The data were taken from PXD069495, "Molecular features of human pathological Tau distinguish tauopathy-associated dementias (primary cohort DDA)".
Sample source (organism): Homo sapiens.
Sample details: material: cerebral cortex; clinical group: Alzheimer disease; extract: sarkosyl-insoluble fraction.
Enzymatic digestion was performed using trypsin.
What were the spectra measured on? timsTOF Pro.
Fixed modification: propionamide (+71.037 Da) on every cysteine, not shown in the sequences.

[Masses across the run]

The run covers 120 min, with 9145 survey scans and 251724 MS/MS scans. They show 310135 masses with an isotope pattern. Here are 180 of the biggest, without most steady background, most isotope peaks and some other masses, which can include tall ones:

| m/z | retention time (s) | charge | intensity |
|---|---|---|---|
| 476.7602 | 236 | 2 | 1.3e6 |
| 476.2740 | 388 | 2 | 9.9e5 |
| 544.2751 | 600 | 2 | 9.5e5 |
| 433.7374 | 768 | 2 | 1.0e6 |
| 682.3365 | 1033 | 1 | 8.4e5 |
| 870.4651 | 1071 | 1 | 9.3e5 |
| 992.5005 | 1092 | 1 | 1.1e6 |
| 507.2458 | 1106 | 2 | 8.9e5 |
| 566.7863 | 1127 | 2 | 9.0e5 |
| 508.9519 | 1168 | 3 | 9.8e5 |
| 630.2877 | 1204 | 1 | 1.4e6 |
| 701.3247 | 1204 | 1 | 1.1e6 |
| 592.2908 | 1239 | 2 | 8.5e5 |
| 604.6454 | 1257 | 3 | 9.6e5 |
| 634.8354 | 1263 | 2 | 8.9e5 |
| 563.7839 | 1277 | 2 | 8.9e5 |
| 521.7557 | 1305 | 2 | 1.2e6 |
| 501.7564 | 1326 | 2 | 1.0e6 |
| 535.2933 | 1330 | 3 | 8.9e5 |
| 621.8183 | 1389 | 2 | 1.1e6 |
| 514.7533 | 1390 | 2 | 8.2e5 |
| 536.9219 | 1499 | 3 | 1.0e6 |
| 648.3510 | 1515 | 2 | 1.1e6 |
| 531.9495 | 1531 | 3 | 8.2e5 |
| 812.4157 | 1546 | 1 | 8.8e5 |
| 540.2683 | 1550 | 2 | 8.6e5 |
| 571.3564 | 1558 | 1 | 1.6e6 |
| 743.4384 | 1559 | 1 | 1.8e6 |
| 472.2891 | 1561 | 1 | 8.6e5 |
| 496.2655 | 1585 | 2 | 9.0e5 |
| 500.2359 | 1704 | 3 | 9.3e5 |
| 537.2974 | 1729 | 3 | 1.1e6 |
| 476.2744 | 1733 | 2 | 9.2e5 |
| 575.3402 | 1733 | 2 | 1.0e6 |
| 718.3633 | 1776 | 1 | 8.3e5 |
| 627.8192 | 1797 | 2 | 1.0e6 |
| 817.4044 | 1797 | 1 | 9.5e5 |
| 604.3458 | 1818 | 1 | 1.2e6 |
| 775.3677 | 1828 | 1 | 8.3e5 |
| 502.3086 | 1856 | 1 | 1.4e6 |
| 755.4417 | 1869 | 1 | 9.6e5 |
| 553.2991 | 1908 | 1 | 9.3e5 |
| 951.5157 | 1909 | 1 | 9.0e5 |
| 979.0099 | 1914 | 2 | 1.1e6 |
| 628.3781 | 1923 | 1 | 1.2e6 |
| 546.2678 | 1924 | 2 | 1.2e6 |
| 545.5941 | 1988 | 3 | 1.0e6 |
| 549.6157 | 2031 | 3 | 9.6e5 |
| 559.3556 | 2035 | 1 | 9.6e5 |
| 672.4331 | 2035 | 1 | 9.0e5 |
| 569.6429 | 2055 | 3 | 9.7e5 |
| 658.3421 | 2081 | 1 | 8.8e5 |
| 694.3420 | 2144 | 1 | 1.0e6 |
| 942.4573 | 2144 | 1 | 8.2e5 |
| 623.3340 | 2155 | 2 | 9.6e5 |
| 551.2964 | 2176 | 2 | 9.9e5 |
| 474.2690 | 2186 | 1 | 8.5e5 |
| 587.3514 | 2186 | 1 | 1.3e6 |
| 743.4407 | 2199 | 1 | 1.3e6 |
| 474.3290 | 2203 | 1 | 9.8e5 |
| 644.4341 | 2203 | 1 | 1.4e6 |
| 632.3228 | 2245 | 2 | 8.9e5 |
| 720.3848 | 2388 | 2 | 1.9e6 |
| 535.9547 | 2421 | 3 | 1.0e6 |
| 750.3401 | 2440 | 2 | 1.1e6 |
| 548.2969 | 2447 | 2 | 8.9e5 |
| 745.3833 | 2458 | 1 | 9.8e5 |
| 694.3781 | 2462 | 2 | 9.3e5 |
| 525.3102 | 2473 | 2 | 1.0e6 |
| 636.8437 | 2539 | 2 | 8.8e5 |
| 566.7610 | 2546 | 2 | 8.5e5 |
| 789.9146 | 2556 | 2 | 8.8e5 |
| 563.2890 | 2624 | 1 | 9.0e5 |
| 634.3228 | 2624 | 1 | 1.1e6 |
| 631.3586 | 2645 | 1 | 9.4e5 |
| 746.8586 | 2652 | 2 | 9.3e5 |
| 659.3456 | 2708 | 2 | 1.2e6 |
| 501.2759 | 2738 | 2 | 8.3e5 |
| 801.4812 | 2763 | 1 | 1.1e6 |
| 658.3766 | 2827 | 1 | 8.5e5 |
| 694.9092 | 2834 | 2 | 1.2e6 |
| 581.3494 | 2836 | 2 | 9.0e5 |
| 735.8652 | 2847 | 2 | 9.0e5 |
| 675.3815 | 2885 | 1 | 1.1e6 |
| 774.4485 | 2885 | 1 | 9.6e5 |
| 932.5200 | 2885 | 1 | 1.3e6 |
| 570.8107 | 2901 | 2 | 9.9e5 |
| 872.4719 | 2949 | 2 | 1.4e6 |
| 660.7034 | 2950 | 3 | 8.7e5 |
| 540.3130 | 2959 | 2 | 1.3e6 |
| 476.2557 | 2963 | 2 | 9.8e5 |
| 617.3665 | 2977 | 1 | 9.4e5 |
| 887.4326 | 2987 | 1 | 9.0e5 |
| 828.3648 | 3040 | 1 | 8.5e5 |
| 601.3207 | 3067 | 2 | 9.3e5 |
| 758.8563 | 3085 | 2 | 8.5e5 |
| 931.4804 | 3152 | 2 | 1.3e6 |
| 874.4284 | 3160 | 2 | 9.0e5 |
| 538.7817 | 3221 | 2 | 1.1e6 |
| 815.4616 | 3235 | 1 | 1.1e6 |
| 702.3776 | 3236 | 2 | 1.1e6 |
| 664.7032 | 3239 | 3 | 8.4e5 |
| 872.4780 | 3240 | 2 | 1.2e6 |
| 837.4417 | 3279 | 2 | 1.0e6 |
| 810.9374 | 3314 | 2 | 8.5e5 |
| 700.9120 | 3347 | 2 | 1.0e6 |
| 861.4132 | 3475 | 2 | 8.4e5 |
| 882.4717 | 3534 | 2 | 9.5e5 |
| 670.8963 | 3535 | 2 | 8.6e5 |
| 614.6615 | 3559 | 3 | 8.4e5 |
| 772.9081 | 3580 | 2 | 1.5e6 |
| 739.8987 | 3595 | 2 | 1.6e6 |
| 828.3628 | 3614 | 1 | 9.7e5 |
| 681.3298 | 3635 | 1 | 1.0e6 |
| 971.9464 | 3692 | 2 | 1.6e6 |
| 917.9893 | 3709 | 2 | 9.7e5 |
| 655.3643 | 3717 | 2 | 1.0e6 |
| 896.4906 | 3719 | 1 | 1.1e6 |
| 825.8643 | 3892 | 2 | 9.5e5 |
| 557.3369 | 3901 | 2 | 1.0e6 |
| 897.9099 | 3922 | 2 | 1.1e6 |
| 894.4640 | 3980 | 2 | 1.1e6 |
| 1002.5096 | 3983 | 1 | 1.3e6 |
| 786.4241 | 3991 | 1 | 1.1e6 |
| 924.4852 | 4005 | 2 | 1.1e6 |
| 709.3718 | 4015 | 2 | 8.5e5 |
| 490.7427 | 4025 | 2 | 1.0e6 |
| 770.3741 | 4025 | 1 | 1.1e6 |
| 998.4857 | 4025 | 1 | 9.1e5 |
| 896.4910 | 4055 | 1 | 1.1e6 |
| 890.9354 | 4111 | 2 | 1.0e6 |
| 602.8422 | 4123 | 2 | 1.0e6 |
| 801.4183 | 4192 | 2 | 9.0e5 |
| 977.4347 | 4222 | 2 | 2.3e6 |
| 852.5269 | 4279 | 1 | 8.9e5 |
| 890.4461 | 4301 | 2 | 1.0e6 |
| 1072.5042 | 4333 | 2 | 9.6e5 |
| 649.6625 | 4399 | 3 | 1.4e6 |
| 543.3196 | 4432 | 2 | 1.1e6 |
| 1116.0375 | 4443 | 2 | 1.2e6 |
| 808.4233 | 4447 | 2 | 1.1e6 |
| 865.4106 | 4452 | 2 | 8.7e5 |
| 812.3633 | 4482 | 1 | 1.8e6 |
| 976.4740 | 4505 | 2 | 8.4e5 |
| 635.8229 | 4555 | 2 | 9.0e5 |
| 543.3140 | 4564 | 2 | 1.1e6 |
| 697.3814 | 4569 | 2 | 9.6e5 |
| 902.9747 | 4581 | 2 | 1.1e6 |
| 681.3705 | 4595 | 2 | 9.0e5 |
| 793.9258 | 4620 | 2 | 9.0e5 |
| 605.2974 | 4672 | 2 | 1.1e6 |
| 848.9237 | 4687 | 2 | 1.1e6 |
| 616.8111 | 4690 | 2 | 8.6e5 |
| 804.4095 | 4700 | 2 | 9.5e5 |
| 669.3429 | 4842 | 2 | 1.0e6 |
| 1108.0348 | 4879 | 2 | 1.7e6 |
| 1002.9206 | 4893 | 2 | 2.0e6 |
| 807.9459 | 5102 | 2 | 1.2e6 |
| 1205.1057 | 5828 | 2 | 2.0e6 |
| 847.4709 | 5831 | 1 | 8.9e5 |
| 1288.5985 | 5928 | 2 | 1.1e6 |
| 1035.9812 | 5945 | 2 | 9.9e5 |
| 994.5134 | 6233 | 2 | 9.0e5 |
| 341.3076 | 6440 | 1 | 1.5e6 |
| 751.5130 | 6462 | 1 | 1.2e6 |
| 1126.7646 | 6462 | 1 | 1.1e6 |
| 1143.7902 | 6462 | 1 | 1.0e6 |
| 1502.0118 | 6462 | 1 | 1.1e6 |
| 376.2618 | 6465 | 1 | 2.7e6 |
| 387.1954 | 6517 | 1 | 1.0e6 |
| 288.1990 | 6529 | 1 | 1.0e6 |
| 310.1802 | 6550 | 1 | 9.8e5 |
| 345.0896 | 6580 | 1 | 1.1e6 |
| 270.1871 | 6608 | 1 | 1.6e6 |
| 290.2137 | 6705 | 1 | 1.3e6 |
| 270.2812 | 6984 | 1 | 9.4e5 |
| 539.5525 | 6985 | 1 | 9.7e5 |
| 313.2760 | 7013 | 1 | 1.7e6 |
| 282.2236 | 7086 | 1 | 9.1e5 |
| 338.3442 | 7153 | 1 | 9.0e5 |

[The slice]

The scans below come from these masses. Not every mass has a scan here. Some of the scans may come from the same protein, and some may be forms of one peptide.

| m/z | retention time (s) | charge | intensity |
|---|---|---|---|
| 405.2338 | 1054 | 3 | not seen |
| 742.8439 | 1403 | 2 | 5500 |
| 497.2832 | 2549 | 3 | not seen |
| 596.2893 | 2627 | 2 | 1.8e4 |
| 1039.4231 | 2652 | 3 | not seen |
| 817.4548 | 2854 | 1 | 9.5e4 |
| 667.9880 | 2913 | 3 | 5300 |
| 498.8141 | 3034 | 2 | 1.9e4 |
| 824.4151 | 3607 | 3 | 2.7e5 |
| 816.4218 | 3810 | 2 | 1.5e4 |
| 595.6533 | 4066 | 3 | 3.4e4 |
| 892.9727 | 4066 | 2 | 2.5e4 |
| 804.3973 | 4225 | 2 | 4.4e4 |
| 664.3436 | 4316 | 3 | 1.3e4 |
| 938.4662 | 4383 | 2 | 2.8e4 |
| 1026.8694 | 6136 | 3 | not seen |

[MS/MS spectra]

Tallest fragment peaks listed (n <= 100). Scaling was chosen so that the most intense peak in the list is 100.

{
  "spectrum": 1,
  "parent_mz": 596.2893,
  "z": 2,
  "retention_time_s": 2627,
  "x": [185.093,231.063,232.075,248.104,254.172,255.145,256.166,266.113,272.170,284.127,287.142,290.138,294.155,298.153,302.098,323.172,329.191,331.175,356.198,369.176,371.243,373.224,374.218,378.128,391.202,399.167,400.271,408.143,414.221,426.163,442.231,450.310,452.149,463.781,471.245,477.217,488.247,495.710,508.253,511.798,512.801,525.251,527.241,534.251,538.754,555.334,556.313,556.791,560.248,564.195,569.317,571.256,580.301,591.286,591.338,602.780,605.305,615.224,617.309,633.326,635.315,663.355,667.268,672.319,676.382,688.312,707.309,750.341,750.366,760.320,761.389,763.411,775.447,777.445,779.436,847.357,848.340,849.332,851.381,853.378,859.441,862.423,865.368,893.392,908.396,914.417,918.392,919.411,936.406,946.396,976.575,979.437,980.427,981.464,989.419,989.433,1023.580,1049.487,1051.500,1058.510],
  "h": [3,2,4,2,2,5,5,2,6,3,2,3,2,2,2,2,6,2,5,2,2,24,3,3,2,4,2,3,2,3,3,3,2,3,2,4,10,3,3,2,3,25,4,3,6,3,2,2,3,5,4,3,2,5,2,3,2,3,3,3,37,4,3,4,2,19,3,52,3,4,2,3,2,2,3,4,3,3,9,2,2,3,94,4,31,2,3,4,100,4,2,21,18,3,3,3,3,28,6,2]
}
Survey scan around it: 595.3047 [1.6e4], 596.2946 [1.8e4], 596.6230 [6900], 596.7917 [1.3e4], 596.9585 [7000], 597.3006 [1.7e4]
Peptide matches:
  AALADDFDTPR, confident
Source protein: Probable cysteine--tRNA ligase, mitochondrial (CARS2, Q9HA77)
Peak labels: int. DD 231.063, y2-NH3 255.145, b3 256.166, y2 272.170, int. ADD 302.098, y3-NH3 356.198, y3 373.224, int. DDF 378.128, b5 442.231, y4 488.247, y9^2 525.251, y5-H2O 617.309, y5 635.315, y6 750.341, y7-H2O 847.357, y7-NH3 848.340, y7 865.368, y8-H2O 918.392, y8 936.406, y9 1049.487

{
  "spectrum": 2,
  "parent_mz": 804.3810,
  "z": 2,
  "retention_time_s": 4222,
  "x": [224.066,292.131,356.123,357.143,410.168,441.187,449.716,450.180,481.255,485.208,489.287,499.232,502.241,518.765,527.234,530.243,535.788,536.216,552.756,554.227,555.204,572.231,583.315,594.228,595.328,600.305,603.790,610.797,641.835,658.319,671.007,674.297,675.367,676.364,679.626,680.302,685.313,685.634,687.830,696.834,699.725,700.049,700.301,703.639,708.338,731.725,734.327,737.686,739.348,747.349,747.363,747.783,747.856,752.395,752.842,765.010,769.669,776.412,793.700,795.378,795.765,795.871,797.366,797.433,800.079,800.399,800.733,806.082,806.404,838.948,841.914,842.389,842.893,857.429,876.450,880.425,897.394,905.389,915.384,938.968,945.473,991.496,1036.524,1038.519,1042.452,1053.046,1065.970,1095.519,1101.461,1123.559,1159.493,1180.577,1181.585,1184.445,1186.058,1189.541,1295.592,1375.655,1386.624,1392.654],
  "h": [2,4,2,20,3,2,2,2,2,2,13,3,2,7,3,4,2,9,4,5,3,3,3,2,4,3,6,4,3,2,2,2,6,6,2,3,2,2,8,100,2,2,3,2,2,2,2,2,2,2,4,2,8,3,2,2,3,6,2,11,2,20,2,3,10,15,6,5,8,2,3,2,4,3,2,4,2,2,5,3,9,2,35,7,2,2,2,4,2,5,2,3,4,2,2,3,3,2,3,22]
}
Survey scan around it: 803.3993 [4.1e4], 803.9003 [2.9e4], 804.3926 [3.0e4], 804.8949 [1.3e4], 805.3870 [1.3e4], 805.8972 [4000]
Peptide matches:
  NTPDGSPYTWWVGK, confident
Source protein: Contactin-associated protein-like 2 (CNTNAP2, Q9UHC6)
Peak labels: int. PDGS 357.143, b4-H2O 410.168, b5 485.208, y4 489.287, y8^2 518.765, b6-H2O 554.227, b6-NH3 555.204, b6 572.231, y5 675.367, y12-H2O^2 687.830, y12^2 696.834, int. PYTWW 734.327, y13^2 747.363, y6 776.412, precursor-H2O^2 795.378, precursor-NH3^2 795.871, b9-H2O 915.384, y8 1036.524, b10-H2O 1101.461, y9 1123.559, y10 1180.577, y10 iso1 1181.585, y11 1295.592, y12-NH3 1375.655, b12-H2O 1386.624, y12 1392.654

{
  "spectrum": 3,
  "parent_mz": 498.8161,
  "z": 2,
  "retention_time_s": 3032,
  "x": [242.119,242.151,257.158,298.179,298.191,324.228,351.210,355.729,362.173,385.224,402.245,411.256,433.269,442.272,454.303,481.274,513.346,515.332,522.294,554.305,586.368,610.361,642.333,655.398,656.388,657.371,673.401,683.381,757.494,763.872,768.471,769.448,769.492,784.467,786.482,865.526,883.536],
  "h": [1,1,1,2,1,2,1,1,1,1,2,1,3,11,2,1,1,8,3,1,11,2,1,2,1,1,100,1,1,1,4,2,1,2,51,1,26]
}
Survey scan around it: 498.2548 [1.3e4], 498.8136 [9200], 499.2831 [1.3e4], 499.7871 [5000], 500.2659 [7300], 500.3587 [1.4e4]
Peptide matches:
  IPISALQVR, confident
Source protein: Rho guanine nucleotide exchange factor TIAM2 (TIAM2, Q8IVF5)
Peak labels: int. LQ 242.151, y2-NH3 257.158, int. PIS 298.179, b3 324.228, y3-NH3 385.224, y3 402.245, b4 411.256, y8-H2O^2 433.269, y8^2 442.272, y4 515.332, y5 586.368, y6 673.401, y7-H2O 768.471, y7 786.482, y8-H2O 865.526, y8 883.536

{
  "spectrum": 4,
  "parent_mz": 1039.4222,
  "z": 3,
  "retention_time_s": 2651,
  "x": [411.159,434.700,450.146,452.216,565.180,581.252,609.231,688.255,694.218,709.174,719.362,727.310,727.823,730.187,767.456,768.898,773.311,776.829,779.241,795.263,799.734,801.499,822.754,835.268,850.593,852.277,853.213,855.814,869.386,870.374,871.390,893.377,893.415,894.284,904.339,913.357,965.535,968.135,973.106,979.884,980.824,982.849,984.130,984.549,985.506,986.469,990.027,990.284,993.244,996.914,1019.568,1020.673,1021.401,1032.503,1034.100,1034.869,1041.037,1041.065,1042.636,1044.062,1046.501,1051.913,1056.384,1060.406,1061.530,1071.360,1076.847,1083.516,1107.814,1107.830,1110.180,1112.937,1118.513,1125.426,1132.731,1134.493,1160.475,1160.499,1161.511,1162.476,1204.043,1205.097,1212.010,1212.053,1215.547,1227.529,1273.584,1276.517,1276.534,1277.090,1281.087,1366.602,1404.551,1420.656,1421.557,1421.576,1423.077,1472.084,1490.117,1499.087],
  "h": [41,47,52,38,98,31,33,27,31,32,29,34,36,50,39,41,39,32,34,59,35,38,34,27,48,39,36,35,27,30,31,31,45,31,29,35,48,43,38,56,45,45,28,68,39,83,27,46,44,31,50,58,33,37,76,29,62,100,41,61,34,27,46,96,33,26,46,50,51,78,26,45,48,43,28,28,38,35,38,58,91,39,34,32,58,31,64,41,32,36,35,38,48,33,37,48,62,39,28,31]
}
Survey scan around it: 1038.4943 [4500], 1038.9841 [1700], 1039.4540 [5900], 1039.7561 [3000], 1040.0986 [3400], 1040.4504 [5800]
Peptide matches:
  CTCDETGYSGATCHNSIYEPSCEAYK, fairly confident
Source protein: Contactin-associated protein-like 2 (CNTNAP2, Q9UHC6)
Peak labels: y7^2 434.700, b3 450.146, b4 565.180, b5 694.218, b6 795.263, b7 852.277, y14^2 893.377, b18-NH3^2 1051.913, b18^2 1060.406, y9 1160.499, y20^2 1161.511, y21^2 1212.010, y10 1273.584, y22^2 1276.534

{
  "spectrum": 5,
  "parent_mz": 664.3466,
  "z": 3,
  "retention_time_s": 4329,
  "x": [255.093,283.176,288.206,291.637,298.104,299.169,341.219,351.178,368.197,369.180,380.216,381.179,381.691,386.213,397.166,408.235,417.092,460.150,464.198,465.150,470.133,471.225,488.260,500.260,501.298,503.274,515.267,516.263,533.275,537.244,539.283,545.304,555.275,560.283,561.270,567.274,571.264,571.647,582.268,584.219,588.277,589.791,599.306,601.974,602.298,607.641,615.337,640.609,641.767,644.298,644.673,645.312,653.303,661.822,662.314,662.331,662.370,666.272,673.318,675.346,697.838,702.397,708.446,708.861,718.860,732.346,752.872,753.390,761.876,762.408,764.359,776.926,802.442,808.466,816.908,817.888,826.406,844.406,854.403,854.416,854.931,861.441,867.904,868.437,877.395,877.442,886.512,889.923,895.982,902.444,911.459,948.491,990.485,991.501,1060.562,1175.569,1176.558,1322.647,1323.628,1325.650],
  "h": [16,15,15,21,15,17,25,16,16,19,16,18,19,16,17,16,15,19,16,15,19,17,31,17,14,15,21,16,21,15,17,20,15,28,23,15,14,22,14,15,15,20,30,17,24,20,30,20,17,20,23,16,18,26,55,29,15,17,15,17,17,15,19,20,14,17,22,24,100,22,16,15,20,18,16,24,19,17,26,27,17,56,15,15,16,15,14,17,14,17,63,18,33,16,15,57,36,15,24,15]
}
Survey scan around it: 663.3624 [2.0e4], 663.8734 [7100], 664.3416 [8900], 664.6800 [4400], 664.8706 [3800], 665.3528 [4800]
Peptide matches:
  AVIGQSLFGQEVYCHLR, confident
Source protein: Cytosolic 10-formyltetrahydrofolate dehydrogenase (ALDH1L1, O75891)
Peak labels: y2 288.206, b4 341.219, y5^2 381.691, y3-NH3 408.235, b6-NH3 539.283, y9^2 588.277, y4 599.306, y15^3 607.641, y10-NH3^2 653.303, y10^2 661.822, y12-H2O^2 752.872, y12^2 761.876, y13-H2O^2 816.908, y6-NH3 844.406, y14^2 854.416, y6 861.441, y15-NH3^2 902.444, y7 990.485, y9 1175.569, y10 1322.647

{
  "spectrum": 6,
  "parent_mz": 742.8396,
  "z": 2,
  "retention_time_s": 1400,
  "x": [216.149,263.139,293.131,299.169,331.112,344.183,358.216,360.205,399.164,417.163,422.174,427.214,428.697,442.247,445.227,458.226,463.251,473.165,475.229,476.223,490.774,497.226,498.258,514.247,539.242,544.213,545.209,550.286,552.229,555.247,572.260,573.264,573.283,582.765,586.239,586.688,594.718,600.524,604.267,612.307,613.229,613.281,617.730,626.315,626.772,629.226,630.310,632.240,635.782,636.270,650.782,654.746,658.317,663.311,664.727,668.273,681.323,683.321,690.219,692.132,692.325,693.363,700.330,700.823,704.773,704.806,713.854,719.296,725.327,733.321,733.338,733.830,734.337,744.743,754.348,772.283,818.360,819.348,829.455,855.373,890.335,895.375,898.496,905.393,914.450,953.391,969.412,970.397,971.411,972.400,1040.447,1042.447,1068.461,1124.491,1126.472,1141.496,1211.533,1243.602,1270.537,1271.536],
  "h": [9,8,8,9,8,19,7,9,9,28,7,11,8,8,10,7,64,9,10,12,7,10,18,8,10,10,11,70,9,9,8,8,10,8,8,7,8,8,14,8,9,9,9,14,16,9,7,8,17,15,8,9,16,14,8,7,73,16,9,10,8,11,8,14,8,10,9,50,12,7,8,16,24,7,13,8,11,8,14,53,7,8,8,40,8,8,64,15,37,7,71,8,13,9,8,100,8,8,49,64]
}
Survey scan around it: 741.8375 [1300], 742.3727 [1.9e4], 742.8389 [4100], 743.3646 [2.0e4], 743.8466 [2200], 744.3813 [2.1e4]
Peptide matches:
  TLETANCMSSQTK, confident
Source protein: Carnitine O-palmitoyltransferase 1, liver isoform (CPT1A, P50416)
Peak labels: b3 344.183, b4-H2O 427.214, b4 445.227, y4 463.251, b5-H2O 498.258, y5 550.286, b6-H2O 612.307, b6-NH3 613.281, y11-H2O^2 626.772, b6 630.310, y11^2 635.782, y6-H2O 663.311, y6 681.323, y12-H2O^2 683.321, y12^2 692.325, precursor-H2O^2 733.830, precursor-NH3^2 734.337, y7 855.373, y8 969.412, y9 1040.447, y10 1141.496, y11 1270.537, y11 iso1 1271.536

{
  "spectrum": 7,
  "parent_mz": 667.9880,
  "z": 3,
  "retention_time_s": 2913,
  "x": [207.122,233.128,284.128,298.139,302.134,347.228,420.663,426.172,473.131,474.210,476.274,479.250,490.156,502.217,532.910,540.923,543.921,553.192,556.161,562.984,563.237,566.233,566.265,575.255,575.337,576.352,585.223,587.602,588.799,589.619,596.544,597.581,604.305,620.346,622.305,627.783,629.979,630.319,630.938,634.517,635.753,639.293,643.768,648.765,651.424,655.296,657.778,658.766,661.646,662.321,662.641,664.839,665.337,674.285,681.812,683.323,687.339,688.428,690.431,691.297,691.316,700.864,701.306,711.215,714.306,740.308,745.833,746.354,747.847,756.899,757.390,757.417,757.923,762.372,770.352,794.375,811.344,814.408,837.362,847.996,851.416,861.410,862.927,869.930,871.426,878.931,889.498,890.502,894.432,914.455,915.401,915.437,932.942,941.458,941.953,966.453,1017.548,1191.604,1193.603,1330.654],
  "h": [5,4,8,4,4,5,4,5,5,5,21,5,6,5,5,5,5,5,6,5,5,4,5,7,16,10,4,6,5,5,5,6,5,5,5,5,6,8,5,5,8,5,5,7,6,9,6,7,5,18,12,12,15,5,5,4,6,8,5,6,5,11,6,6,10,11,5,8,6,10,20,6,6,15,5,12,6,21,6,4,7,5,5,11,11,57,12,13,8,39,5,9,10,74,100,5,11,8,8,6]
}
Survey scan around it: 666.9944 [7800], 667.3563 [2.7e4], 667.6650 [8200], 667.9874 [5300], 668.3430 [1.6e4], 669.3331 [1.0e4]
Peptide matches:
  CAEDLAHCQSNLVELSK, confident
Source protein: Oxysterol-binding protein-related protein 6 (OSBPL6, Q9BZF3)
Peak labels: y3 347.228, y4 476.274, b4 490.156, y5 575.337, b5-H2O 585.223, b11-H2O^2 648.765, precursor-NH3^3 662.321, y11^2 664.839, y11^2 iso1 665.337, b6 674.285, y6 688.428, b12^2 714.306, y13^2 756.899, b7 811.344, y14^2 814.408, y15-H2O^2 869.930, y15^2 878.931, y8 889.498, y8 iso1 890.502, y16^2 914.455, y9 1017.548, y10 1191.604

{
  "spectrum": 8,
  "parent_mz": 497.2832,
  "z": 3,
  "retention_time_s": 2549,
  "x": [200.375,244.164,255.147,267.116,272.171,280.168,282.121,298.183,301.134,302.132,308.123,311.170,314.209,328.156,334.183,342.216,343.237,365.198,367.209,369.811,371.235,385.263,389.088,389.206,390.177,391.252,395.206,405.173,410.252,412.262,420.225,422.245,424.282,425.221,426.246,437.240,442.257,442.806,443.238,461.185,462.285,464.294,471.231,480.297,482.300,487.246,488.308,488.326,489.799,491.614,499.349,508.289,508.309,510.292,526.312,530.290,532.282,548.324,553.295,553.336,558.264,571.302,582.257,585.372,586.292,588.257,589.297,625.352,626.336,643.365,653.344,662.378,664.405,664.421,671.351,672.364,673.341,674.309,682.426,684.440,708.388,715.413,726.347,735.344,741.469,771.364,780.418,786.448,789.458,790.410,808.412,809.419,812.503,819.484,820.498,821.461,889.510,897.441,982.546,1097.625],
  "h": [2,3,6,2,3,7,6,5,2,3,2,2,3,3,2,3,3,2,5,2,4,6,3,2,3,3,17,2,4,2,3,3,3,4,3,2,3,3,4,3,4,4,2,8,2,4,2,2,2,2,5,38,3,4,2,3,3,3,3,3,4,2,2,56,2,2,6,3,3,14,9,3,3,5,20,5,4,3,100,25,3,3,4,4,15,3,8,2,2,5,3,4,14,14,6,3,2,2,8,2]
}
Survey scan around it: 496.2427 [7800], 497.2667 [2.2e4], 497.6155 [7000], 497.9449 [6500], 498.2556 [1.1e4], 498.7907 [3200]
Peptide matches:
  HGSIIYHPSLLPR, leaning
  HGSIIYHPSILPR, doubtful
Leucine and isoleucine cannot be told apart here.
Source protein: Cytosolic 10-formyltetrahydrofolate dehydrogenase (ALDH1L1, O75891) (or a close relative)
Peak labels for the first candidate: y2-NH3 255.147, y2 272.171, b3 282.121, int. SII 314.209, a4 367.209, y3 385.263, b4 395.206, y7^2 410.252, a5 480.297, precursor-NH3^3 491.614, b5 508.289, y9^2 548.324, b10^2 553.295, y5 585.372, b6-H2O 653.344, y6-H2O 664.421, b6 671.351, y6 682.426, a7 780.418, b7-H2O 790.410, b7 808.412, y7 819.484, y8 982.546

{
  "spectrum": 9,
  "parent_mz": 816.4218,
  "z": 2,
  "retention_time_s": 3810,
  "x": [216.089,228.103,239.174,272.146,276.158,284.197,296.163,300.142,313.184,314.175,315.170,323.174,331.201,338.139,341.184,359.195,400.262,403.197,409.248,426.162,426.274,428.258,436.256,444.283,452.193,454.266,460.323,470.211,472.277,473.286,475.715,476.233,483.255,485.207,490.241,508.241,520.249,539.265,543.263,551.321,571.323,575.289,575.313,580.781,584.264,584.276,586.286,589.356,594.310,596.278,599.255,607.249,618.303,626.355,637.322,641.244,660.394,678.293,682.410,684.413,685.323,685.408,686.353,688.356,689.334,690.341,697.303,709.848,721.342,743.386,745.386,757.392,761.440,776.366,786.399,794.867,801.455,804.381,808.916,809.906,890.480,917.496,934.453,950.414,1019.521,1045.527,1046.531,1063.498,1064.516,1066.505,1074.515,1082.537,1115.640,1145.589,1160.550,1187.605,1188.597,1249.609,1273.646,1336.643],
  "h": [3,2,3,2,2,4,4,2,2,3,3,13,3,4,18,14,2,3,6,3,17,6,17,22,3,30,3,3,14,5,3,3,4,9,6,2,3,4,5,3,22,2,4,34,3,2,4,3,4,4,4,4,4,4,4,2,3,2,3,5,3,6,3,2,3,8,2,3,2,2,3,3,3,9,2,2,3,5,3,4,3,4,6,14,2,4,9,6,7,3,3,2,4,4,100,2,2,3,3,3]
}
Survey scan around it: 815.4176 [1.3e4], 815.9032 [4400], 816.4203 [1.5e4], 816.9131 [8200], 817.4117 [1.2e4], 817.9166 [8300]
Peptide matches:
  LGSTIPLCSAQWER, confident
Source protein: Carnitine O-palmitoyltransferase 1, liver isoform (CPT1A, P50416)
Peak labels: b4-H2O 341.184, b4 359.195, a5 444.283, b5-H2O 454.266, b5 472.277, y7^2 475.715, y3 490.241, int. PLCSA 543.263, b6-H2O 551.321, y9^2 580.781, y4 618.303, y10^2 637.322, b7 682.410, y5 689.334, y6 776.366, y7 950.414, y8 1063.498, y9 1160.550, y10 1273.646

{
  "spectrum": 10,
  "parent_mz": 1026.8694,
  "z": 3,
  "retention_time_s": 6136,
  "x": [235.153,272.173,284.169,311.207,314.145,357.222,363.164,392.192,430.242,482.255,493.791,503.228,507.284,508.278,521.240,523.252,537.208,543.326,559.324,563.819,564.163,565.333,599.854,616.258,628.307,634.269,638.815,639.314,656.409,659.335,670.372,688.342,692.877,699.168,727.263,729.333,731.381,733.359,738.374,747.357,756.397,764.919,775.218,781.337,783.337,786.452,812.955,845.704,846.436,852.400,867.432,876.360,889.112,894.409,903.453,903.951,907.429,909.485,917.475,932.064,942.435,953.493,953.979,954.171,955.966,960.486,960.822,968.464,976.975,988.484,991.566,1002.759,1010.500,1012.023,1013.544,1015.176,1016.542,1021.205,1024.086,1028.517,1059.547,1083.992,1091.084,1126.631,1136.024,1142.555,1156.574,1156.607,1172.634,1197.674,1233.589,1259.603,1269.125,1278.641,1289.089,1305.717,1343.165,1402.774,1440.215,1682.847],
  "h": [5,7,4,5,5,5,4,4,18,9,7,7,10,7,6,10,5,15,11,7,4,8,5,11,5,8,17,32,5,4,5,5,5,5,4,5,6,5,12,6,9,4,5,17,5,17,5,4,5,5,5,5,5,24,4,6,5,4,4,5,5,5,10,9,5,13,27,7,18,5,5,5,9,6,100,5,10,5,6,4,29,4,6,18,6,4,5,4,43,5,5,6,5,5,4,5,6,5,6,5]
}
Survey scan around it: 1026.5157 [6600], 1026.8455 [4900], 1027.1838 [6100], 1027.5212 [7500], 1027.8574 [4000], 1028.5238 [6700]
Peptide matches:
  YQALGAELNVLPFCSQFIPMEIISAPR, fairly confident
Source protein: Cytosolic 10-formyltetrahydrofolate dehydrogenase (ALDH1L1, O75891)
Peak labels: y2 272.173, b3 363.164, y4 430.242, y9^2 507.284, y5 543.326, y10^2 563.819, int. PFCSQ 634.269, y6 656.409, y12-NH3^2 692.877, b7 733.359, int. PFCSQF 781.337, b8 846.436, y16^2 953.979, b9 960.486, y9 1013.544, precursor-NH3^3 1021.205, b10 1059.547, y10 1126.631, b11 1172.634

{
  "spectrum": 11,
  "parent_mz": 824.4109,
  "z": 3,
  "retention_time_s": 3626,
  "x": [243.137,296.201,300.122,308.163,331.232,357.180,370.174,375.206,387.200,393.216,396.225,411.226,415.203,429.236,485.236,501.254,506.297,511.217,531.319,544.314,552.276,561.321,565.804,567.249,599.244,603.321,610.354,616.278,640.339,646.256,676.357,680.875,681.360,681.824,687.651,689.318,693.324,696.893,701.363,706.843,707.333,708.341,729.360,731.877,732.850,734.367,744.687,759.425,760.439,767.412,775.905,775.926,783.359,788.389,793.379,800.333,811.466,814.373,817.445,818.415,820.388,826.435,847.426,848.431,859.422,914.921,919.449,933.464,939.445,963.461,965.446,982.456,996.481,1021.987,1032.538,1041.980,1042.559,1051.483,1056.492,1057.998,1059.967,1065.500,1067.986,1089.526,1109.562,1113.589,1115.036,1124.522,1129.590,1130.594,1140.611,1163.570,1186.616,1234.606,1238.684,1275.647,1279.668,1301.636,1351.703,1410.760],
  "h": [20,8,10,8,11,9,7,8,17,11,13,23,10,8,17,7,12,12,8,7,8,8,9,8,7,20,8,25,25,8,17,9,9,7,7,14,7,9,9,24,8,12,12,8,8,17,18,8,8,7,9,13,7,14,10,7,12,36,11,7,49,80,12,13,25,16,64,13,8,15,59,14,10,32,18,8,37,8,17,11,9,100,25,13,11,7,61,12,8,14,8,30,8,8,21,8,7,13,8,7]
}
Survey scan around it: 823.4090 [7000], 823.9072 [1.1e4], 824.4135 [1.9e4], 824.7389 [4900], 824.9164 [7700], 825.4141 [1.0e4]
Peptide matches:
  ELVSLTDQESEEHYHLTEALK, fairly confident
Source protein: Rho guanine nucleotide exchange factor TIAM2 (TIAM2, Q8IVF5)
Peak labels: b2 243.137, y3 331.232, b4-H2O 411.226, b4 429.236, y5 561.321, y13^2 793.379, y7 811.466, y15^2 914.921, y16^2 965.446, y17^2 1021.987, y18-H2O^2 1056.492, y18^2 1065.500, y19^2 1115.036

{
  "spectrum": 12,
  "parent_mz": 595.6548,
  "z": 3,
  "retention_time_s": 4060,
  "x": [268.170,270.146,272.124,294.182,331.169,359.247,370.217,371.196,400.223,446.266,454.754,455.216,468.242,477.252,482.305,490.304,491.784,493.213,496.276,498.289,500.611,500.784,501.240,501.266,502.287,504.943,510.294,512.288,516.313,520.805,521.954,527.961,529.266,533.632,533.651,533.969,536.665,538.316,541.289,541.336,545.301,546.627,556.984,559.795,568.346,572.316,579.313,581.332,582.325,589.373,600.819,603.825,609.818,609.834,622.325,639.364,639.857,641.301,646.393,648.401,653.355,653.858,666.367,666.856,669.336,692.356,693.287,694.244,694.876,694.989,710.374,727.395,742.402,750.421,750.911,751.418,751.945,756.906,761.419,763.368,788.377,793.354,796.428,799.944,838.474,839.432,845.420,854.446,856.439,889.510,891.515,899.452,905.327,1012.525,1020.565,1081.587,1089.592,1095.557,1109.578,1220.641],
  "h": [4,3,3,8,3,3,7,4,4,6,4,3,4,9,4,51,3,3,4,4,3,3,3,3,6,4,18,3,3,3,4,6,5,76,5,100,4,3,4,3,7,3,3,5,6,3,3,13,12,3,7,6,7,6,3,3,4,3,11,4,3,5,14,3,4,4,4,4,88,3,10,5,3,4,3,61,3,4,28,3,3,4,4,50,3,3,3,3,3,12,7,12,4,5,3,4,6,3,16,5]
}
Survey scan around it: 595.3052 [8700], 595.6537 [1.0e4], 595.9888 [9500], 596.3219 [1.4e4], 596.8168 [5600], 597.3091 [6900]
Peptide matches:
  ADPLGLEAEKDGVPVFK, confident
Source protein: Cytosolic 10-formyltetrahydrofolate dehydrogenase (ALDH1L1, O75891)
Peak labels: int. DGV 272.124, y2 294.182, y4 490.304, y9-NH3^2 501.266, int. PLGLE 510.294, y15^3 533.632, y15^3 iso1 533.969, y10^2 545.301, int. PLGLEA 581.332, y5 589.373, y11-H2O^2 600.819, y11^2 609.818, y6 646.393, y12^2 666.367, y13^2 694.876, y14^2 751.418, y7 761.419, y15^2 799.944, y8 889.510, y10 1089.592

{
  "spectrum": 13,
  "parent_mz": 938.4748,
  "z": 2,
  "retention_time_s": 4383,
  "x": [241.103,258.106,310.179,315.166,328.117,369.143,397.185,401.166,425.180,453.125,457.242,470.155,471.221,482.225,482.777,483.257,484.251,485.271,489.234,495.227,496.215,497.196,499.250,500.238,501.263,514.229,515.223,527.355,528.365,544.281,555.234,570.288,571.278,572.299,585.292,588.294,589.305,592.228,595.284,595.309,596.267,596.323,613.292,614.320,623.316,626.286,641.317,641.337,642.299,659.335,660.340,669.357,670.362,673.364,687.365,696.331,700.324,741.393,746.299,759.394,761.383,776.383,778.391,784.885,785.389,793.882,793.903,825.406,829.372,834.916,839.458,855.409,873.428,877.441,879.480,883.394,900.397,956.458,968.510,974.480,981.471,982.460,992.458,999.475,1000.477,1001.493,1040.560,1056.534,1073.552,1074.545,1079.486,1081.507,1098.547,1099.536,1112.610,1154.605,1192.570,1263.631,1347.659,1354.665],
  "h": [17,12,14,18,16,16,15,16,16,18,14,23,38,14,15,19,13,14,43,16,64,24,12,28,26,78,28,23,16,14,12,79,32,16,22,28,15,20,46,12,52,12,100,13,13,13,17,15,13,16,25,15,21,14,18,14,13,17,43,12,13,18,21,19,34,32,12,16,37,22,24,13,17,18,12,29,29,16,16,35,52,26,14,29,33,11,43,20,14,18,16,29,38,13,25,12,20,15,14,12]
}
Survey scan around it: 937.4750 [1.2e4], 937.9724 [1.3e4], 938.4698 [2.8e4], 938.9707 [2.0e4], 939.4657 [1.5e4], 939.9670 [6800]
Peptide matches:
  EVGDVIALSDITSSGAADR, fairly confident
Source protein: Protein Aster-A (GRAMD1A, Q96CP6)
Peak labels: b4 401.166, b5-H2O 482.225, y5 489.234, b5 500.238, b6-H2O 595.309, y13-H2O^2 623.316, y9 877.441, b10-H2O 981.471, y10 992.458, y11 1079.486, y12 1192.570, y13 1263.631

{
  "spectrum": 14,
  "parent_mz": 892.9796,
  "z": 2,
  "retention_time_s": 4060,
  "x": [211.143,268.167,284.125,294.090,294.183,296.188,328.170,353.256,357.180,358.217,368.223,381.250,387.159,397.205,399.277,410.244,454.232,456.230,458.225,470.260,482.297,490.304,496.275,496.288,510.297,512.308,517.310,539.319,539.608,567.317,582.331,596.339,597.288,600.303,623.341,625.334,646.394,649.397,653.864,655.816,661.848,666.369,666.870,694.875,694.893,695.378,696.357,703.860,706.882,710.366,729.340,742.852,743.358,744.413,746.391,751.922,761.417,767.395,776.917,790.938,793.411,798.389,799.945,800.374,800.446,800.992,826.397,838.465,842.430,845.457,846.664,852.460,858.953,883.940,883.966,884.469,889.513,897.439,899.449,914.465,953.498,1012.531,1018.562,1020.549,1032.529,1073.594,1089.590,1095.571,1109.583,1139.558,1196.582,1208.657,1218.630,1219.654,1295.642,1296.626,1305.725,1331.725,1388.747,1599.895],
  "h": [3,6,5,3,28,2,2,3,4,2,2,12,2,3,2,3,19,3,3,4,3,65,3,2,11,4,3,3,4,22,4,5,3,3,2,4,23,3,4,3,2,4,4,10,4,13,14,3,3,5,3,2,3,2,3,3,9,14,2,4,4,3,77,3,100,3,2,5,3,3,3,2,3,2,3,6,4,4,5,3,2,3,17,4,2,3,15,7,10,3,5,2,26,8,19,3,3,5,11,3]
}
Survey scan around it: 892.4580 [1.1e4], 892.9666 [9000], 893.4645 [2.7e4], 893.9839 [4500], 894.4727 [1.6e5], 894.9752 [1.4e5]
The same neutral mass as scan 12, in a different charge state and at about the same time. The peaks in common include scan 12's y4, y6, y7, y8, y10, y12^2, y13^2 and y15^2.
Peptide matches:
  ADPLGLEAEKDGVPVFK, confident
Source protein: Cytosolic 10-formyltetrahydrofolate dehydrogenase (ALDH1L1, O75891)
Peak labels: int. PL 211.143, int. PLG 268.167, b3 284.125, y2 294.183, int. PLGL 381.250, b4 397.205, b5 454.232, int. EAEK 458.225, y4 490.304, int. PLGLE 510.297, a6 539.319, b6 567.317, y6 646.394, y12^2 666.369, y12^2 iso1 666.870, y13^2 694.875, y13^2 iso1 695.378, b7 696.357, b15^2 746.391, y7 761.417, b8 767.395, y15-H2O^2 790.938, y15^2 799.945, y15^2 iso1 800.446, precursor-H2O^2 883.966, precursor-NH3^2 884.469, y8 889.513, y9 1018.562, y10 1089.590, b11 1139.558, b12 1196.582, y11 1218.630, b13 1295.642, y12 1331.725, y13 1388.747

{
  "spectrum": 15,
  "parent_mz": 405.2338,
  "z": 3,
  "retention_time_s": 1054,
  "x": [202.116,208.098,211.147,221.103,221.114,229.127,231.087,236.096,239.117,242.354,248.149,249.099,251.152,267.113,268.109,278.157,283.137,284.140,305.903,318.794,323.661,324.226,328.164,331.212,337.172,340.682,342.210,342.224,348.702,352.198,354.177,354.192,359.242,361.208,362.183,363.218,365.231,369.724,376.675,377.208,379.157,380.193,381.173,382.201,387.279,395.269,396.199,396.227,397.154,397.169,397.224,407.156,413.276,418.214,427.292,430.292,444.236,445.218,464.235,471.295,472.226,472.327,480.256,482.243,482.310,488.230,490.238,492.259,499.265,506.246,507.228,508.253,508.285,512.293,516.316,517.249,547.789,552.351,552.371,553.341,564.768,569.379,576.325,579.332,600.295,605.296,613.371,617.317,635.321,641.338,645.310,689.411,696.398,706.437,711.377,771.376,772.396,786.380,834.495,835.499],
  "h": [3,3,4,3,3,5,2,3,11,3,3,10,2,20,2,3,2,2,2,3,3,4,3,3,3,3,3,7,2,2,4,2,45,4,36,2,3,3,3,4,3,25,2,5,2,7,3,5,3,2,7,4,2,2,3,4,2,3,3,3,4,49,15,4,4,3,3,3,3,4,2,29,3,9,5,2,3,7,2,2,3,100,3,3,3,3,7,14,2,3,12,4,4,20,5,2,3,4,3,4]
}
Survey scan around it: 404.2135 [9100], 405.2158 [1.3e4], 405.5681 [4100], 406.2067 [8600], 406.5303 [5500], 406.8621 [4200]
Peptide matches:
  HELQHPIIAR, confident
Source protein: Contactin-associated protein-like 2 (CNTNAP2, Q9UHC6)
Peak labels: y2-NH3 229.127, a2 239.117, b2-H2O 249.099, b2 267.113, int. PII 324.226, y3-NH3 342.210, a3 352.198, y3 359.242, b3-H2O 362.183, b3 380.193, int. PIIA 395.269, y4 472.327, a4 480.256, b4-H2O 490.238, b4 508.253, y5-NH3 552.351, y5 569.379, a5 617.317, b5 645.310, y6-NH3 689.411, y6 706.437, y7 834.495

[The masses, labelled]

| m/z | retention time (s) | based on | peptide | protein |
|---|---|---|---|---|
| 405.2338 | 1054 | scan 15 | HELQHPIIAR | CNTNAP2 |
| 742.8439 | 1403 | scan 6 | TLETANCMSSQTK | CPT1A |
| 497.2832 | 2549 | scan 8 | HGSIIYHPSLLPR (I or L uncertain) | ALDH1L1 (or a close relative) |
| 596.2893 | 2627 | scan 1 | AALADDFDTPR | CARS2 |
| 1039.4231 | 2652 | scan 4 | CTCDETGYSGATCHNSIYEPSCEAYK | CNTNAP2 |
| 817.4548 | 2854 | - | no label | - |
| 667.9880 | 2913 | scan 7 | CAEDLAHCQSNLVELSK | OSBPL6 |
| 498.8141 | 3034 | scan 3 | IPISALQVR | TIAM2 |
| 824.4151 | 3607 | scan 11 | ELVSLTDQESEEHYHLTEALK | TIAM2 |
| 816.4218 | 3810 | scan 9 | LGSTIPLCSAQWER | CPT1A |
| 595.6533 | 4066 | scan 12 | ADPLGLEAEKDGVPVFK | ALDH1L1 |
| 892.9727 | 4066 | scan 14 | ADPLGLEAEKDGVPVFK | ALDH1L1 |
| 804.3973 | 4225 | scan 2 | NTPDGSPYTWWVGK | CNTNAP2 |
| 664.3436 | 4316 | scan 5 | AVIGQSLFGQEVYCHLR | ALDH1L1 |
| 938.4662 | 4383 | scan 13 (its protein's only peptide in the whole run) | EVGDVIALSDITSSGAADR | GRAMD1A (rests on one peptide) |
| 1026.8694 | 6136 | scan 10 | YQALGAELNVLPFCSQFIPMEIISAPR | ALDH1L1 |

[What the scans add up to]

- Scans 2, 4 and 15: 3 peptides of Contactin-associated protein-like 2 (CNTNAP2, Q9UHC6). These scans cover residues 148-157, 578-603 and 697-710 of its 1331 residues.
- Scans 3 and 11: 2 peptides of Rho guanine nucleotide exchange factor TIAM2 (TIAM2, Q8IVF5). These scans cover residues 1261-1281 and 1395-1403 of its 1701 residues.
- Scans 5, 8, 10, 12 and 14: 4 peptides of Cytosolic 10-formyltetrahydrofolate dehydrogenase (ALDH1L1, O75891). These scans cover residues 4-20, 39-55 and 73-112 of its 902 residues. 1 of the peptides could also come from a close relative.
- Scans 6 and 9: 2 peptides of Carnitine O-palmitoyltransferase 1, liver isoform (CPT1A, P50416). These scans cover residues 90-102 and 297-310 of its 773 residues.